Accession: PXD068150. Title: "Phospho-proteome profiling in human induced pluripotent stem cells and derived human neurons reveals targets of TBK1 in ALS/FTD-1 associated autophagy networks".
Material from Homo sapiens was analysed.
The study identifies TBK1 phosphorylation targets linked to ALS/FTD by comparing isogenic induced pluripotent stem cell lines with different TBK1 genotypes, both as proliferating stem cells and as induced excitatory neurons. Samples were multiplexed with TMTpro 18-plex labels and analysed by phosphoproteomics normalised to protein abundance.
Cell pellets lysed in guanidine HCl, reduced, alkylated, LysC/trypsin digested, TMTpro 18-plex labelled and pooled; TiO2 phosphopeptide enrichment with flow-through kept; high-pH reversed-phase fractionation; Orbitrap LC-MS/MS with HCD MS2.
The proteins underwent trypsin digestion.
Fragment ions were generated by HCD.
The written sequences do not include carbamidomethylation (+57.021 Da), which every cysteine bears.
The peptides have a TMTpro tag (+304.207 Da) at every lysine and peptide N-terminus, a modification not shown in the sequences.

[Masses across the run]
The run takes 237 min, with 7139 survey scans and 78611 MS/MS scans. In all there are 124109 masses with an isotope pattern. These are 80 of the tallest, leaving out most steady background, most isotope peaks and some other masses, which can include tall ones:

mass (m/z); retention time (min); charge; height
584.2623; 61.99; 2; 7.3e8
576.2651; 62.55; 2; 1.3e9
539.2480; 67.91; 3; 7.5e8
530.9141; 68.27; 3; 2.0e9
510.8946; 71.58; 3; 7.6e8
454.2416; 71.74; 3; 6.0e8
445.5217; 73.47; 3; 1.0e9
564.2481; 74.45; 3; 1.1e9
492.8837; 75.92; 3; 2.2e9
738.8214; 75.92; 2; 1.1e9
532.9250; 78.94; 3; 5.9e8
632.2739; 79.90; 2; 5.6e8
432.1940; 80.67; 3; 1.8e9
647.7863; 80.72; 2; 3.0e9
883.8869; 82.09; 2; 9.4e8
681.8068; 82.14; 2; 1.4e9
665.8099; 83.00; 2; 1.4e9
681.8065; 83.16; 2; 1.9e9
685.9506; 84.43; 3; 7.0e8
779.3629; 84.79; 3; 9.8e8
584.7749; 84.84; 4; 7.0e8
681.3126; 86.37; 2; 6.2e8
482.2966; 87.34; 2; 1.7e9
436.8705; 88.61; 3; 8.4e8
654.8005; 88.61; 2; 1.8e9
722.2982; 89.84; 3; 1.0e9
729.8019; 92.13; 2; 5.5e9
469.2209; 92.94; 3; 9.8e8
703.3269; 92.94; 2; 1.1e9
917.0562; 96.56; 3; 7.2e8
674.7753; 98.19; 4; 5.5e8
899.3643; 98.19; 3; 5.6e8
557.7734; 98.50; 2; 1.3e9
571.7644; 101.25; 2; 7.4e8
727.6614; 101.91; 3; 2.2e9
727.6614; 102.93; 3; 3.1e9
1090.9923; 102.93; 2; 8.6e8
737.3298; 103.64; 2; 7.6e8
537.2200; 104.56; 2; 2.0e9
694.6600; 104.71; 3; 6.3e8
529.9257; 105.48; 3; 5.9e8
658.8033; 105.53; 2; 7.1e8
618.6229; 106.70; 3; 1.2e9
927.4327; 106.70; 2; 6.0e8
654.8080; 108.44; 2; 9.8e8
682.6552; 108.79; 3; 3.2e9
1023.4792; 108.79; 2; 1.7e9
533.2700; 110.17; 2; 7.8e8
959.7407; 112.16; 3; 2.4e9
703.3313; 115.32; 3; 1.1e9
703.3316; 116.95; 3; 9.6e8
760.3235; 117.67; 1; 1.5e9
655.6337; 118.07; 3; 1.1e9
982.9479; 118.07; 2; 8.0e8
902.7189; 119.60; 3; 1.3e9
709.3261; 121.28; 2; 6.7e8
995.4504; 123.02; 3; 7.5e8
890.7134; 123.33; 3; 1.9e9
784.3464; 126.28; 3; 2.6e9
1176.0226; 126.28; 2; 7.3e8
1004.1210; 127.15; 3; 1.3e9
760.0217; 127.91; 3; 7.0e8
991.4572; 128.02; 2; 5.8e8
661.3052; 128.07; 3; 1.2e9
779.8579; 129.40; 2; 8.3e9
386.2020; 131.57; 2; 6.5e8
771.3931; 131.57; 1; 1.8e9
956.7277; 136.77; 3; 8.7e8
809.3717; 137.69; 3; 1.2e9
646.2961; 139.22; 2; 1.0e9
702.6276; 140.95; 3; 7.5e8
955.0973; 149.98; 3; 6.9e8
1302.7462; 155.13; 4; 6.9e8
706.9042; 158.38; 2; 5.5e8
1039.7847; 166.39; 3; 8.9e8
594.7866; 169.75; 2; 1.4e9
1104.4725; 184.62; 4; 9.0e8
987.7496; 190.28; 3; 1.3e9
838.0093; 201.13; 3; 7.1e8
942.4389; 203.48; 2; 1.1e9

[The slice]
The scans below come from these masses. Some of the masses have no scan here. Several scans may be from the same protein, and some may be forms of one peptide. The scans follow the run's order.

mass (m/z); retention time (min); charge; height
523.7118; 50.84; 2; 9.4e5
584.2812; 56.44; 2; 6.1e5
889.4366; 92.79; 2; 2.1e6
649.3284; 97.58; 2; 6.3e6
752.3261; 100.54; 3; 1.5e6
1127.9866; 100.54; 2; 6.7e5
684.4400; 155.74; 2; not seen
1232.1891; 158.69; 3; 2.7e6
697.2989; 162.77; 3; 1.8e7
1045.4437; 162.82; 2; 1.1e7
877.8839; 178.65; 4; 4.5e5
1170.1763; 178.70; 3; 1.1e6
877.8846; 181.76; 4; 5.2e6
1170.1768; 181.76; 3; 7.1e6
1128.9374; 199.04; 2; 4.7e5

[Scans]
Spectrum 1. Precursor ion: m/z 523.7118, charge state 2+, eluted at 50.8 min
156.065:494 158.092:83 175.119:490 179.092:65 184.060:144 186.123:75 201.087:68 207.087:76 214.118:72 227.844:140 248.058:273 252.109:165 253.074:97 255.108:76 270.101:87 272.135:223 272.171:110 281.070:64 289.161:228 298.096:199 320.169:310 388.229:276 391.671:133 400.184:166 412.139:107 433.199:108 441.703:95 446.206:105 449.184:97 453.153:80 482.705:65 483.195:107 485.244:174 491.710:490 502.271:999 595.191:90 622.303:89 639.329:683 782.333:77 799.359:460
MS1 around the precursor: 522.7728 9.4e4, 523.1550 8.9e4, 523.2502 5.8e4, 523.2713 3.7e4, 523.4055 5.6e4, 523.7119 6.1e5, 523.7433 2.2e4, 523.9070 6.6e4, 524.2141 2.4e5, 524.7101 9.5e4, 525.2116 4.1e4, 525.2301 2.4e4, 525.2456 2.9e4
Peak annotations: no ion series assigned
Assignment: no reliable match

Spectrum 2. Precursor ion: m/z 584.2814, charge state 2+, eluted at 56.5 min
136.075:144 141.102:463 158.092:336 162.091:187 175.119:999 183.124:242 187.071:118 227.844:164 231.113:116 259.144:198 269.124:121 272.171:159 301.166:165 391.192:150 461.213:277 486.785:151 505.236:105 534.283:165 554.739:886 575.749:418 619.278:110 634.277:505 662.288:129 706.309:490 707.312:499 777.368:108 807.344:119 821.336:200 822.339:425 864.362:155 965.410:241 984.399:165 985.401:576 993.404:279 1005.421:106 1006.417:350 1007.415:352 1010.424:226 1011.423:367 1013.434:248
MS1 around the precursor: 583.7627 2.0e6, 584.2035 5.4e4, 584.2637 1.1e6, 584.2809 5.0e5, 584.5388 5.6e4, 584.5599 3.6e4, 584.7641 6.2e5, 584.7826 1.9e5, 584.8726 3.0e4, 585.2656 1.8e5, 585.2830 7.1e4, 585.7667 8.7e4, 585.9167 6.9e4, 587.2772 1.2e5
Peak annotations:
175.119 → y1
391.192 → y3
634.277 → y6
534.283 → b3
777.368 → b6
158.092 → y1-NH3
Assignment: GGDGGESER
Conf.: 90%
Runners-up: n/a
Source protein: Transcription elongation regulator 1 (TCERG1, O14776)

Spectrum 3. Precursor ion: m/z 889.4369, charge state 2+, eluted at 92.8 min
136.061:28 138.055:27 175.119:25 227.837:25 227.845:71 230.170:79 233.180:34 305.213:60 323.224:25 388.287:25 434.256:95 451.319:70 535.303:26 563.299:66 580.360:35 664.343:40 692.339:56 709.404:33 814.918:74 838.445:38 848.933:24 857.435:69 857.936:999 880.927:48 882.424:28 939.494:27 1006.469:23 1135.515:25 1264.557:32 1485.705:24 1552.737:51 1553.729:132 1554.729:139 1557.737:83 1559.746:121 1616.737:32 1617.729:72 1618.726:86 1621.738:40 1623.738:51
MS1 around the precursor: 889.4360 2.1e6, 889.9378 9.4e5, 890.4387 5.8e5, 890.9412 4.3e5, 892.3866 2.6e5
Peak annotations:
451.319 → y1
580.360 → y2
709.404 → y3
838.445 → y4
939.494 → y5
434.256 → b1
563.299 → b2
692.339 → b3
535.303 → a2
664.343 → a3
857.435 → precursor-CH4SO^2+
880.927 → precursor-NH3^2+
305.213 → intact tag
Assignment: EEEM[+15.9949]TEEEK
Conf.: 99%
Runners-up: n/a
Source protein: Transcription elongation regulator 1 (TCERG1, O14776)

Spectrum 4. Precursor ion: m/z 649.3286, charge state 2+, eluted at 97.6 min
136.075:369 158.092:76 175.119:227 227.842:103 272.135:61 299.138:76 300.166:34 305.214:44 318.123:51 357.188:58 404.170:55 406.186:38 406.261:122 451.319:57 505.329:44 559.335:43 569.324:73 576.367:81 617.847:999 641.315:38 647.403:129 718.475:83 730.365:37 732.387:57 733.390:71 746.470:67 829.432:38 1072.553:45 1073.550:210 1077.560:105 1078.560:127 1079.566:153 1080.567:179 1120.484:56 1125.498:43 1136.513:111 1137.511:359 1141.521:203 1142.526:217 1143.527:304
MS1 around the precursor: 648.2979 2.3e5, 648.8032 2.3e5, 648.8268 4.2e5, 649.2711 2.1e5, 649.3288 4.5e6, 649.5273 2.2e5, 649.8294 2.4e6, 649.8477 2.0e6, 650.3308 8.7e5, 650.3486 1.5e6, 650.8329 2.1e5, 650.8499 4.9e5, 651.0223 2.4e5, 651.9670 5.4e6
Peak annotations:
175.119 → y1
406.261 → b1
569.324 → b2
732.387 → b3
158.092 → y1-NH3
272.135 → y2-NH3
136.075 → imm. Y
305.214 → intact tag
Assignment: TYYYNNR
Conf.: 95%
Runners-up: n/a
Source protein: Transcription elongation regulator 1 (TCERG1, O14776)
Probably mixed in: TVAAVM[+15.9949]ACR, charge 2, m/z 649.85; its peaks: y3 406.186, b2 505.329, b3 576.367, b4 647.403, b5 746.470

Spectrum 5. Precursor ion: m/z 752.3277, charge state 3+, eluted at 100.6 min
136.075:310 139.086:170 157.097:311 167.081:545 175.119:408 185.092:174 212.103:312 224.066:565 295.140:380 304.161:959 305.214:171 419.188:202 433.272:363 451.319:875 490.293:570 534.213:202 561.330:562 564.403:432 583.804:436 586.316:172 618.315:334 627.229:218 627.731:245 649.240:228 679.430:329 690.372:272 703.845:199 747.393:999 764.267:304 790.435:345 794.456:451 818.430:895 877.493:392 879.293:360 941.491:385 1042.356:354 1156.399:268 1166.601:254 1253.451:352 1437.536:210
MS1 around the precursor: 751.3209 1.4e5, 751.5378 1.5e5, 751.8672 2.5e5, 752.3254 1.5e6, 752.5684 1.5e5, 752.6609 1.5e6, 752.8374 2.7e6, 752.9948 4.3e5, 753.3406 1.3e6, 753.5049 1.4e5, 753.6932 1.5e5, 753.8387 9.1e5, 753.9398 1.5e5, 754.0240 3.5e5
Peak annotations:
175.119 → y1
304.161 → y2
419.188 → y3
534.213 → y4
649.240 → y5
764.267 → y6
879.293 → y7
1042.356 → y8
1156.399 → y9
1253.451 → y10
627.229 → y10^2+
1437.536 → y12
433.272 → b1
490.293 → b2
561.330 → b3
690.372 → b4
747.393 → b5
818.430 → b6
790.435 → a6
157.097 → internal PS-CO
167.081 → internal PS-H2O
185.092 → internal PS
212.103 → internal PN
136.075 → imm. Y
305.214 → intact tag
627.731 → y10^2+ iso1
Assignment: QGAEGAPSPNYDDDDDER
Conf.: 99%
Runners-up: n/a
Source protein: E3 ubiquitin-protein ligase CBL (CBL, P22681)

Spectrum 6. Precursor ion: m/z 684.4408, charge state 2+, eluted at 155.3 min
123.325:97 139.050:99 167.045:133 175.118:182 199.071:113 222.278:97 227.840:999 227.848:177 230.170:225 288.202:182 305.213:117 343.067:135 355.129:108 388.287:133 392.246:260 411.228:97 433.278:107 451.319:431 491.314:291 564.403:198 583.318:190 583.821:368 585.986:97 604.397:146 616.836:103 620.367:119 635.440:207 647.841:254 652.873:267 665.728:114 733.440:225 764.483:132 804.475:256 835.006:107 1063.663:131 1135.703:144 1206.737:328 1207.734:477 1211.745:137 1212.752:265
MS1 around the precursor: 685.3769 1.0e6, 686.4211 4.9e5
Peak annotations:
451.319 → y1
564.403 → y2
635.440 → y3
764.483 → y4
392.246 → b1
491.314 → b2
604.397 → b3
733.440 → b4
804.475 → b5
305.213 → intact tag
Assignment: SVIEALK
Conf.: 90%
Runners-up: n/a
Source protein: Ribosome-recycling factor, mitochondrial (MRRF, Q96E11)

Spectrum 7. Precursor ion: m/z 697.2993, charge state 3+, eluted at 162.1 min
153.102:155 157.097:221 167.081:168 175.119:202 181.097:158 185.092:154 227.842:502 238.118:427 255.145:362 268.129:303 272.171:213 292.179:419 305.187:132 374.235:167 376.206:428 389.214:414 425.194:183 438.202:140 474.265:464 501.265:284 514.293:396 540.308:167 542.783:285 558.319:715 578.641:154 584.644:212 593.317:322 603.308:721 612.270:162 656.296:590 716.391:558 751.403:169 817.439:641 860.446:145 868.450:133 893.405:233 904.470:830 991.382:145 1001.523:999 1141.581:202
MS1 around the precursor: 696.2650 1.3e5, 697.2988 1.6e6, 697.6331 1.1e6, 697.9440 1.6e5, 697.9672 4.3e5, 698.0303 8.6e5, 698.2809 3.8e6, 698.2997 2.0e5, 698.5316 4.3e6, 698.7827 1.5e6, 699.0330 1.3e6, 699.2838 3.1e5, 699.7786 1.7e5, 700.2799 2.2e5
Peak annotations:
175.119 → y1
272.171 → y2
474.265 → y4
603.308 → y5
716.391 → y6
817.439 → y7
904.470 → y8
1001.523 → y9
501.265 → y9^2+
255.145 → y2-NH3
542.783 → y10-H3PO4^2+
1141.581 → y11-H3PO4
656.296 → b3-H3PO4
991.382 → b6-H3PO4
157.097 → internal PS-CO
167.081 → internal PS-H2O
185.092 → internal PS
Assignment: S[+79.9663]TT[+79.9663]PGT[+79.9663]PSTIETTPR
Conf.: 55%
Runners-up: S[+79.9663]T[+79.9663]TPGT[+79.9663]PSTIETTPR 30%; ST[+79.9663]T[+79.9663]PGT[+79.9663]PSTIETTPR 15%
Positional isomers that this scan does not fully resolve.
Source protein: Protein CBFA2T1 (RUNX1T1, Q06455)

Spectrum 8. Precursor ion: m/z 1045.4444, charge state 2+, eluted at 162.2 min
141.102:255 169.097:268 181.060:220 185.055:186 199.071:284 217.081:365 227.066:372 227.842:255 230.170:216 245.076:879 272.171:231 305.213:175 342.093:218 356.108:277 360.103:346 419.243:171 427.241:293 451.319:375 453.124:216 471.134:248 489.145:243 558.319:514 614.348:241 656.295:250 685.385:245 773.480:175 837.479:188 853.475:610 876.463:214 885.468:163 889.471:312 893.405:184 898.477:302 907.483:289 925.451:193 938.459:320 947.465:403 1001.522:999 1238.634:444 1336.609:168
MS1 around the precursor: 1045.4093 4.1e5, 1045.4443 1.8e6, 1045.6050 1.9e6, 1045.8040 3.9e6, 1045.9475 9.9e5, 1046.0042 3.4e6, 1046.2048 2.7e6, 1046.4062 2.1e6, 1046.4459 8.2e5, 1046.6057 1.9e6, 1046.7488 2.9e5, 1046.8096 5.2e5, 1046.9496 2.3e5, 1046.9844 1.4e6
Peak annotations:
272.171 → y2
1001.522 → y9
1336.609 → y12
1238.634 → y12-H3PO4
656.295 → b3-H3PO4
305.213 → intact tag
Assignment: S[+79.9663]TT[+79.9663]PGT[+79.9663]PSTIETTPR
Conf.: 35%
Runners-up: ST[+79.9663]T[+79.9663]PGT[+79.9663]PSTIETTPR 15%; S[+79.9663]T[+79.9663]TPGT[+79.9663]PSTIETTPR 5%
Positional isomers that this scan does not fully resolve.
Source protein: Protein CBFA2T1 (RUNX1T1, Q06455), if the peptide is right

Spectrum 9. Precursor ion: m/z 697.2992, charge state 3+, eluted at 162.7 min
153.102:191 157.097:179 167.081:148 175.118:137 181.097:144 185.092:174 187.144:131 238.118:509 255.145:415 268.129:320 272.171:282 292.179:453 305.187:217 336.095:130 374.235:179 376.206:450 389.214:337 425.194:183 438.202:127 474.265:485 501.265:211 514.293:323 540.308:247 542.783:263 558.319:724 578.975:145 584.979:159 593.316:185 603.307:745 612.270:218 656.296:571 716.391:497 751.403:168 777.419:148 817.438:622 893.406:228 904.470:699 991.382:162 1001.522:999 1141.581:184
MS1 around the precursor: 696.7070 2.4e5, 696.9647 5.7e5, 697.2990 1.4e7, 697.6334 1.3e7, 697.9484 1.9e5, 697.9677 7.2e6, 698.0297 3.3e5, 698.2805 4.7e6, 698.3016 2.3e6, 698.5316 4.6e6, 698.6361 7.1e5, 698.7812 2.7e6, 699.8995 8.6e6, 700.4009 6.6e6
Peak annotations:
175.118 → y1
272.171 → y2
474.265 → y4
603.307 → y5
716.391 → y6
817.438 → y7
904.470 → y8
1001.522 → y9
501.265 → y9^2+
255.145 → y2-NH3
542.783 → y10-H3PO4^2+
1141.581 → y11-H3PO4
656.296 → b3-H3PO4
991.382 → b6-H3PO4
157.097 → internal PS-CO
167.081 → internal PS-H2O
185.092 → internal PS
336.095 → internal T[+79.9663]PG
Assignment: S[+79.9663]TT[+79.9663]PGT[+79.9663]PSTIETTPR
Conf.: 60%
Runners-up: S[+79.9663]T[+79.9663]TPGT[+79.9663]PSTIETTPR 25%; ST[+79.9663]T[+79.9663]PGT[+79.9663]PSTIETTPR 10%
Positional isomers that this scan does not fully resolve.
Source protein: Protein CBFA2T1 (RUNX1T1, Q06455)

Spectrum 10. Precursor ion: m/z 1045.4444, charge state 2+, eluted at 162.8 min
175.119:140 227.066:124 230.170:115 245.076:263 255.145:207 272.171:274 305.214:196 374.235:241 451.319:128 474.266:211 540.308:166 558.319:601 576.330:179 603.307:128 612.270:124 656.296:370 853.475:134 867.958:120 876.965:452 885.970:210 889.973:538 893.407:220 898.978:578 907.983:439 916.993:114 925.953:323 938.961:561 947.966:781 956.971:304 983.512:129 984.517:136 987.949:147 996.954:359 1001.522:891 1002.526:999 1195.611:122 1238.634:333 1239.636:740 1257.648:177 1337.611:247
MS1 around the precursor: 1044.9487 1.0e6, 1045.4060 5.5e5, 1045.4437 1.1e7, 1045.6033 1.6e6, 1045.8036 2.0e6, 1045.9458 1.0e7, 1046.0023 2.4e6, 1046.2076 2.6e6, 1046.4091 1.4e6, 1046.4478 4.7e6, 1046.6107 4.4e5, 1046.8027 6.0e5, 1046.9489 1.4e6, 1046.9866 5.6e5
Peak annotations:
175.119 → y1
272.171 → y2
474.266 → y4
603.307 → y5
1001.522 → y9
255.145 → y2-NH3
983.512 → y9-H2O
1238.634 → y12-H3PO4
656.296 → b3-H3PO4
305.214 → intact tag
984.517 → y9-H2O iso1
1002.526 → y9 iso1
Assignment: S[+79.9663]TT[+79.9663]PGT[+79.9663]PSTIETTPR
Conf.: 55%
Runners-up: S[+79.9663]T[+79.9663]TPGT[+79.9663]PSTIETTPR 20%; ST[+79.9663]T[+79.9663]PGT[+79.9663]PSTIETTPR 10%
Positional isomers that this scan does not fully resolve.
Source protein: Protein CBFA2T1 (RUNX1T1, Q06455)

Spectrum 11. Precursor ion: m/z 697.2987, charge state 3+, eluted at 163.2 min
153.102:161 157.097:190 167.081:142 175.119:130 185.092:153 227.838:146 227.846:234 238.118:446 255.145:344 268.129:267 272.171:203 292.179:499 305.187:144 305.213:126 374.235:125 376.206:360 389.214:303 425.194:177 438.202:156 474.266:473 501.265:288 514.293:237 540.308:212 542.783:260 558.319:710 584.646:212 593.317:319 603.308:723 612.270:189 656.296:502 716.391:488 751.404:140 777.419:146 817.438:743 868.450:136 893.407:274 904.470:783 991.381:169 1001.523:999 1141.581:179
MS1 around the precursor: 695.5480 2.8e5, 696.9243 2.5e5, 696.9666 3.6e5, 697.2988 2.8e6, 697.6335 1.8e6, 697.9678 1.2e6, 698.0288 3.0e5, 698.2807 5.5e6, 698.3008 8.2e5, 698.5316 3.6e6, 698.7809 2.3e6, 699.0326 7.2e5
Peak annotations:
175.119 → y1
272.171 → y2
474.266 → y4
603.308 → y5
716.391 → y6
817.438 → y7
904.470 → y8
1001.523 → y9
501.265 → y9^2+
255.145 → y2-NH3
542.783 → y10-H3PO4^2+
1141.581 → y11-H3PO4
656.296 → b3-H3PO4
991.381 → b6-H3PO4
157.097 → internal PS-CO
167.081 → internal PS-H2O
185.092 → internal PS
305.213 → intact tag
Assignment: S[+79.9663]TT[+79.9663]PGT[+79.9663]PSTIETTPR
Conf.: 60%
Runners-up: S[+79.9663]T[+79.9663]TPGT[+79.9663]PSTIETTPR 25%; ST[+79.9663]T[+79.9663]PGT[+79.9663]PSTIETTPR 10%
Positional isomers that this scan does not fully resolve.
Source protein: Protein CBFA2T1 (RUNX1T1, Q06455)

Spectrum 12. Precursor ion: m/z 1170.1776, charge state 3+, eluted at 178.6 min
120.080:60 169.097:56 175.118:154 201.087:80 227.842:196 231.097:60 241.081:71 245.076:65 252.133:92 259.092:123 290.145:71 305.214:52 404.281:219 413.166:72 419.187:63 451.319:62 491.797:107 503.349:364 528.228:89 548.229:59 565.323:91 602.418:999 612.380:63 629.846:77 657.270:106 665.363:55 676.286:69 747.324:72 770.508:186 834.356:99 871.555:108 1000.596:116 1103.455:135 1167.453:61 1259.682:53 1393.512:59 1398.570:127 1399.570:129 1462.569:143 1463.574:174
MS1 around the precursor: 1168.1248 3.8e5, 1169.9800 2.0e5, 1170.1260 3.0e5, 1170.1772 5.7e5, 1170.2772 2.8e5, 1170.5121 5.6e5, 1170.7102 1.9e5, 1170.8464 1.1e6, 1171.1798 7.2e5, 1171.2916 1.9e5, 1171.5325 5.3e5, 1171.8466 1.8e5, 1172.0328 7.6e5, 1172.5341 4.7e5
Peak annotations:
175.118 → y1
290.145 → y2
419.187 → y3
548.229 → y4
676.286 → y5
747.324 → y6
834.356 → y7
1167.453 → y10
404.281 → b1
503.349 → b2
602.418 → b3
770.508 → b5
871.555 → b6
1000.596 → b7
1103.455 → y10-CH4SO
1462.569 → y13-H3PO4
169.097 → internal PA
201.087 → internal EA
231.097 → internal TE
241.081 → internal EE-H2O
245.076 → internal DE
259.092 → internal EE
528.228 → internal PATEE
657.270 → internal PATEEE
120.080 → imm. F
305.214 → intact tag
1463.574 → y13-H3PO4 iso1
Assignment: VVVPATEEEAEVDEFPT[+79.9663]DGEM[+15.9949]SAQEEDR
Conf.: 99%
Runners-up: n/a
Source protein: Pescadillo homolog (PES1, O00541)

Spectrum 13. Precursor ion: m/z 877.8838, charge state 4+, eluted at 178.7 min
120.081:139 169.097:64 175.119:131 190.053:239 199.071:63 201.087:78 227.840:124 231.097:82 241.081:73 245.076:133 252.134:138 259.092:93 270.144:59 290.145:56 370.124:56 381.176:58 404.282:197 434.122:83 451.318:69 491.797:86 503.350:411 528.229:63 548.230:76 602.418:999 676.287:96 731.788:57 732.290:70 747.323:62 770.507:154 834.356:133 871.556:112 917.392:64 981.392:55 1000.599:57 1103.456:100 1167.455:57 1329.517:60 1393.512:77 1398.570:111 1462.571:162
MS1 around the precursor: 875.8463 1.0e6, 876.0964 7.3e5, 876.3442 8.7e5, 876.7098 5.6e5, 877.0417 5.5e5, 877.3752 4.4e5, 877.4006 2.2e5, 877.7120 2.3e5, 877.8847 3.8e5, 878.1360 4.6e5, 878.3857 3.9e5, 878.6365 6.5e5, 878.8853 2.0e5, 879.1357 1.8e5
The same neutral mass as scan 12, in a different charge state and at about the same time. Recurring here: scan 12's b7, y1, y2, y4, y5, y6, y7 and y10.
Peak annotations:
175.119 → y1
290.145 → y2
548.230 → y4
676.287 → y5
747.323 → y6
834.356 → y7
981.392 → y8
1167.455 → y10
404.282 → b1
503.350 → b2
602.418 → b3
770.507 → b5
871.556 → b6
1000.599 → b7
917.392 → y8-CH4SO
1103.456 → y10-CH4SO
1462.571 → y13-H3PO4
731.788 → y13-H3PO4^2+
169.097 → internal PA
201.087 → internal EA
231.097 → internal TE
241.081 → internal EE-H2O
245.076 → internal DE
252.134 → internal PAT-H2O
259.092 → internal EE
270.144 → internal PAT
528.229 → internal PATEE
120.081 → imm. F
732.290 → y13-H3PO4^2+ iso1
Assignment: VVVPATEEEAEVDEFPT[+79.9663]DGEM[+15.9949]SAQEEDR
Conf.: 99%
Runners-up: n/a
Source protein: Pescadillo homolog (PES1, O00541)

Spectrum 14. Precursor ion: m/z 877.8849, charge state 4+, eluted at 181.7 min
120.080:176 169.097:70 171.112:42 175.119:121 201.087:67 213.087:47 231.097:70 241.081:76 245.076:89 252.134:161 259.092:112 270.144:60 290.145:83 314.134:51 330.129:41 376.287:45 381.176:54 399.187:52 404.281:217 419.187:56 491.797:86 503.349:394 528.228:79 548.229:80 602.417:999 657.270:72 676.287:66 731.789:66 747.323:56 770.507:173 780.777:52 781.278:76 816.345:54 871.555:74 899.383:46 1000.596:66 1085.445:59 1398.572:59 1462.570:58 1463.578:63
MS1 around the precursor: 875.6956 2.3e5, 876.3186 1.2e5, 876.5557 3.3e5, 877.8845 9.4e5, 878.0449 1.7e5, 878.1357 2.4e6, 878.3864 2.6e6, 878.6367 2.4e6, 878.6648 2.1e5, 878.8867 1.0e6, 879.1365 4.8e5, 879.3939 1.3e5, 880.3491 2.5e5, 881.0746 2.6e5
The same neutral mass as scan 12, in a different charge state, but 3 min later. A modification may sit on another residue here, which would move the fragments between the two sites. Shared peaks include scan 12's b6, b7, y1, y2, y3, y4, y5 and y6.
Peak annotations:
175.119 → y1
290.145 → y2
419.187 → y3
548.229 → y4
676.287 → y5
747.323 → y6
780.777 → y13^2+
404.281 → b1
503.349 → b2
602.417 → b3
770.507 → b5
871.555 → b6
1000.596 → b7
816.345 → y7-H3PO4
1462.570 → y13-H3PO4
731.789 → y13-H3PO4^2+
376.287 → a1
169.097 → internal PA
201.087 → internal EA
213.087 → internal TE-H2O
231.097 → internal TE
241.081 → internal EE-H2O
245.076 → internal DE
252.134 → internal PAT-H2O
259.092 → internal EE
270.144 → internal PAT
314.134 → internal PTD
330.129 → internal EEA
399.187 → internal PATE
528.228 → internal PATEE
657.270 → internal PATEEE
120.080 → imm. F
781.278 → y13^2+ iso1
1463.578 → y13-H3PO4 iso1
Assignment: VVVPATEEEAEVDEFPTDGEM[+15.9949]S[+79.9663]AQEEDR
Conf.: 90%
Runners-up: VVVPATEEEAEVDEFPT[+79.9663]DGEM[+15.9949]SAQEEDR 5%
Positional isomers that this scan does not fully resolve.
Source protein: Pescadillo homolog (PES1, O00541)

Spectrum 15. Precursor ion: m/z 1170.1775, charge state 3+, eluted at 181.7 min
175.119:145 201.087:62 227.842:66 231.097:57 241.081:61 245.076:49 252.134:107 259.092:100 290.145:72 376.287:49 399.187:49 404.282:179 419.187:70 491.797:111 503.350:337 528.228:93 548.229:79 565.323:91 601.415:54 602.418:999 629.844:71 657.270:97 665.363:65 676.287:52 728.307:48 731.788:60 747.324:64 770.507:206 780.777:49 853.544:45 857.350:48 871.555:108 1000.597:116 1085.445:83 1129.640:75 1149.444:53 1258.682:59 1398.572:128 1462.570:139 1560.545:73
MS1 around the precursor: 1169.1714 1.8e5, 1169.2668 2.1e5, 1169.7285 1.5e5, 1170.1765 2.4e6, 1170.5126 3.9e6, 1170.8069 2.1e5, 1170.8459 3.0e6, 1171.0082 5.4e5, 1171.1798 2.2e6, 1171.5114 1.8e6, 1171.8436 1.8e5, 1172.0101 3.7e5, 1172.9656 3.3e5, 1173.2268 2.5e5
The same neutral mass as scan 14, in a different charge state and at about the same time. The peaks in common include that scan's b7, y1, y2, y3, y4, y5, y6 and y13^2+.
Peak annotations:
175.119 → y1
290.145 → y2
419.187 → y3
548.229 → y4
676.287 → y5
747.324 → y6
1560.545 → y13
780.777 → y13^2+
404.282 → b1
503.350 → b2
602.418 → b3
770.507 → b5
871.555 → b6
1000.597 → b7
1129.640 → b8
1258.682 → b9
1149.444 → y10-H3PO4
1462.570 → y13-H3PO4
731.788 → y13-H3PO4^2+
853.544 → b6-H2O
376.287 → a1
201.087 → internal EA
231.097 → internal TE
241.081 → internal EE-H2O
245.076 → internal DE
259.092 → internal EE
399.187 → internal PATE
528.228 → internal PATEE
657.270 → internal PATEEE
Assignment: VVVPATEEEAEVDEFPTDGEM[+15.9949]S[+79.9663]AQEEDR
Conf.: 95%
Runners-up: n/a
Source protein: Pescadillo homolog (PES1, O00541)

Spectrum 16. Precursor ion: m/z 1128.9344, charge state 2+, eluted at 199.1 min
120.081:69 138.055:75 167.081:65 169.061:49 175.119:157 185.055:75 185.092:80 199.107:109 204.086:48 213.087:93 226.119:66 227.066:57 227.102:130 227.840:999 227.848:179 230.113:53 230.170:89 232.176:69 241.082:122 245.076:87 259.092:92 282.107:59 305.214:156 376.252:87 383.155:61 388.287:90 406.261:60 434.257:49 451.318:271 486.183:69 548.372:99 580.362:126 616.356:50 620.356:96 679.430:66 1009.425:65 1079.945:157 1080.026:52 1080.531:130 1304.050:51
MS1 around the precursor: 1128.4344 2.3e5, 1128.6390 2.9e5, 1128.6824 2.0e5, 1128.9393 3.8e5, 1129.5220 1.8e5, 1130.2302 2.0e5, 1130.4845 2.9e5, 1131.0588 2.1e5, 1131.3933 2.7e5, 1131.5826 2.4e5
Peak annotations: no ion series assigned
Assignment: no confident match

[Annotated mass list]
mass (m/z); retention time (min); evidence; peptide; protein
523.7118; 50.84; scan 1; unknown; -
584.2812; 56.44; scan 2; GGDGGESER; TCERG1
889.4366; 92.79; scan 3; EEEM[+15.9949]TEEEK; TCERG1
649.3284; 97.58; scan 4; TYYYNNR; TCERG1
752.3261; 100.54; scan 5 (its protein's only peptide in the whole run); QGAEGAPSPNYDDDDDER; CBL (rests on one peptide)
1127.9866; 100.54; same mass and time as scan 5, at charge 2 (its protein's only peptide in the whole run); QGAEGAPSPNYDDDDDER; CBL (rests on one peptide)
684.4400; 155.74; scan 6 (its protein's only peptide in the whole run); SVIEALK; MRRF (rests on one peptide)
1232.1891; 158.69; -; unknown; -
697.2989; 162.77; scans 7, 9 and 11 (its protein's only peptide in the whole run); S[+79.9663]TT[+79.9663]PGT[+79.9663]PSTIETTPR (site uncertain); RUNX1T1 (rests on one peptide)
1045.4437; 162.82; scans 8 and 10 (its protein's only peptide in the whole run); S[+79.9663]TT[+79.9663]PGT[+79.9663]PSTIETTPR (site uncertain); RUNX1T1 (rests on one peptide)
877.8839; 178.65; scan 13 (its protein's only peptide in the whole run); VVVPATEEEAEVDEFPT[+79.9663]DGEM[+15.9949]SAQEEDR; PES1 (rests on one peptide)
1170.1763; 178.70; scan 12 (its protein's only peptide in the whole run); VVVPATEEEAEVDEFPT[+79.9663]DGEM[+15.9949]SAQEEDR; PES1 (rests on one peptide)
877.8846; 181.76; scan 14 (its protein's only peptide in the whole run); VVVPATEEEAEVDEFPTDGEM[+15.9949]S[+79.9663]AQEEDR (site uncertain); PES1 (rests on one peptide)
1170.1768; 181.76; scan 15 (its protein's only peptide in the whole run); VVVPATEEEAEVDEFPTDGEM[+15.9949]S[+79.9663]AQEEDR; PES1 (rests on one peptide)
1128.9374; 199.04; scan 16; unknown; -

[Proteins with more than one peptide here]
- Scans 2, 3 and 4: 3 peptides of Transcription elongation regulator 1 (TCERG1, O14776). These scans cover residues 5-13, 445-451 and 508-516 of its 1098 residues.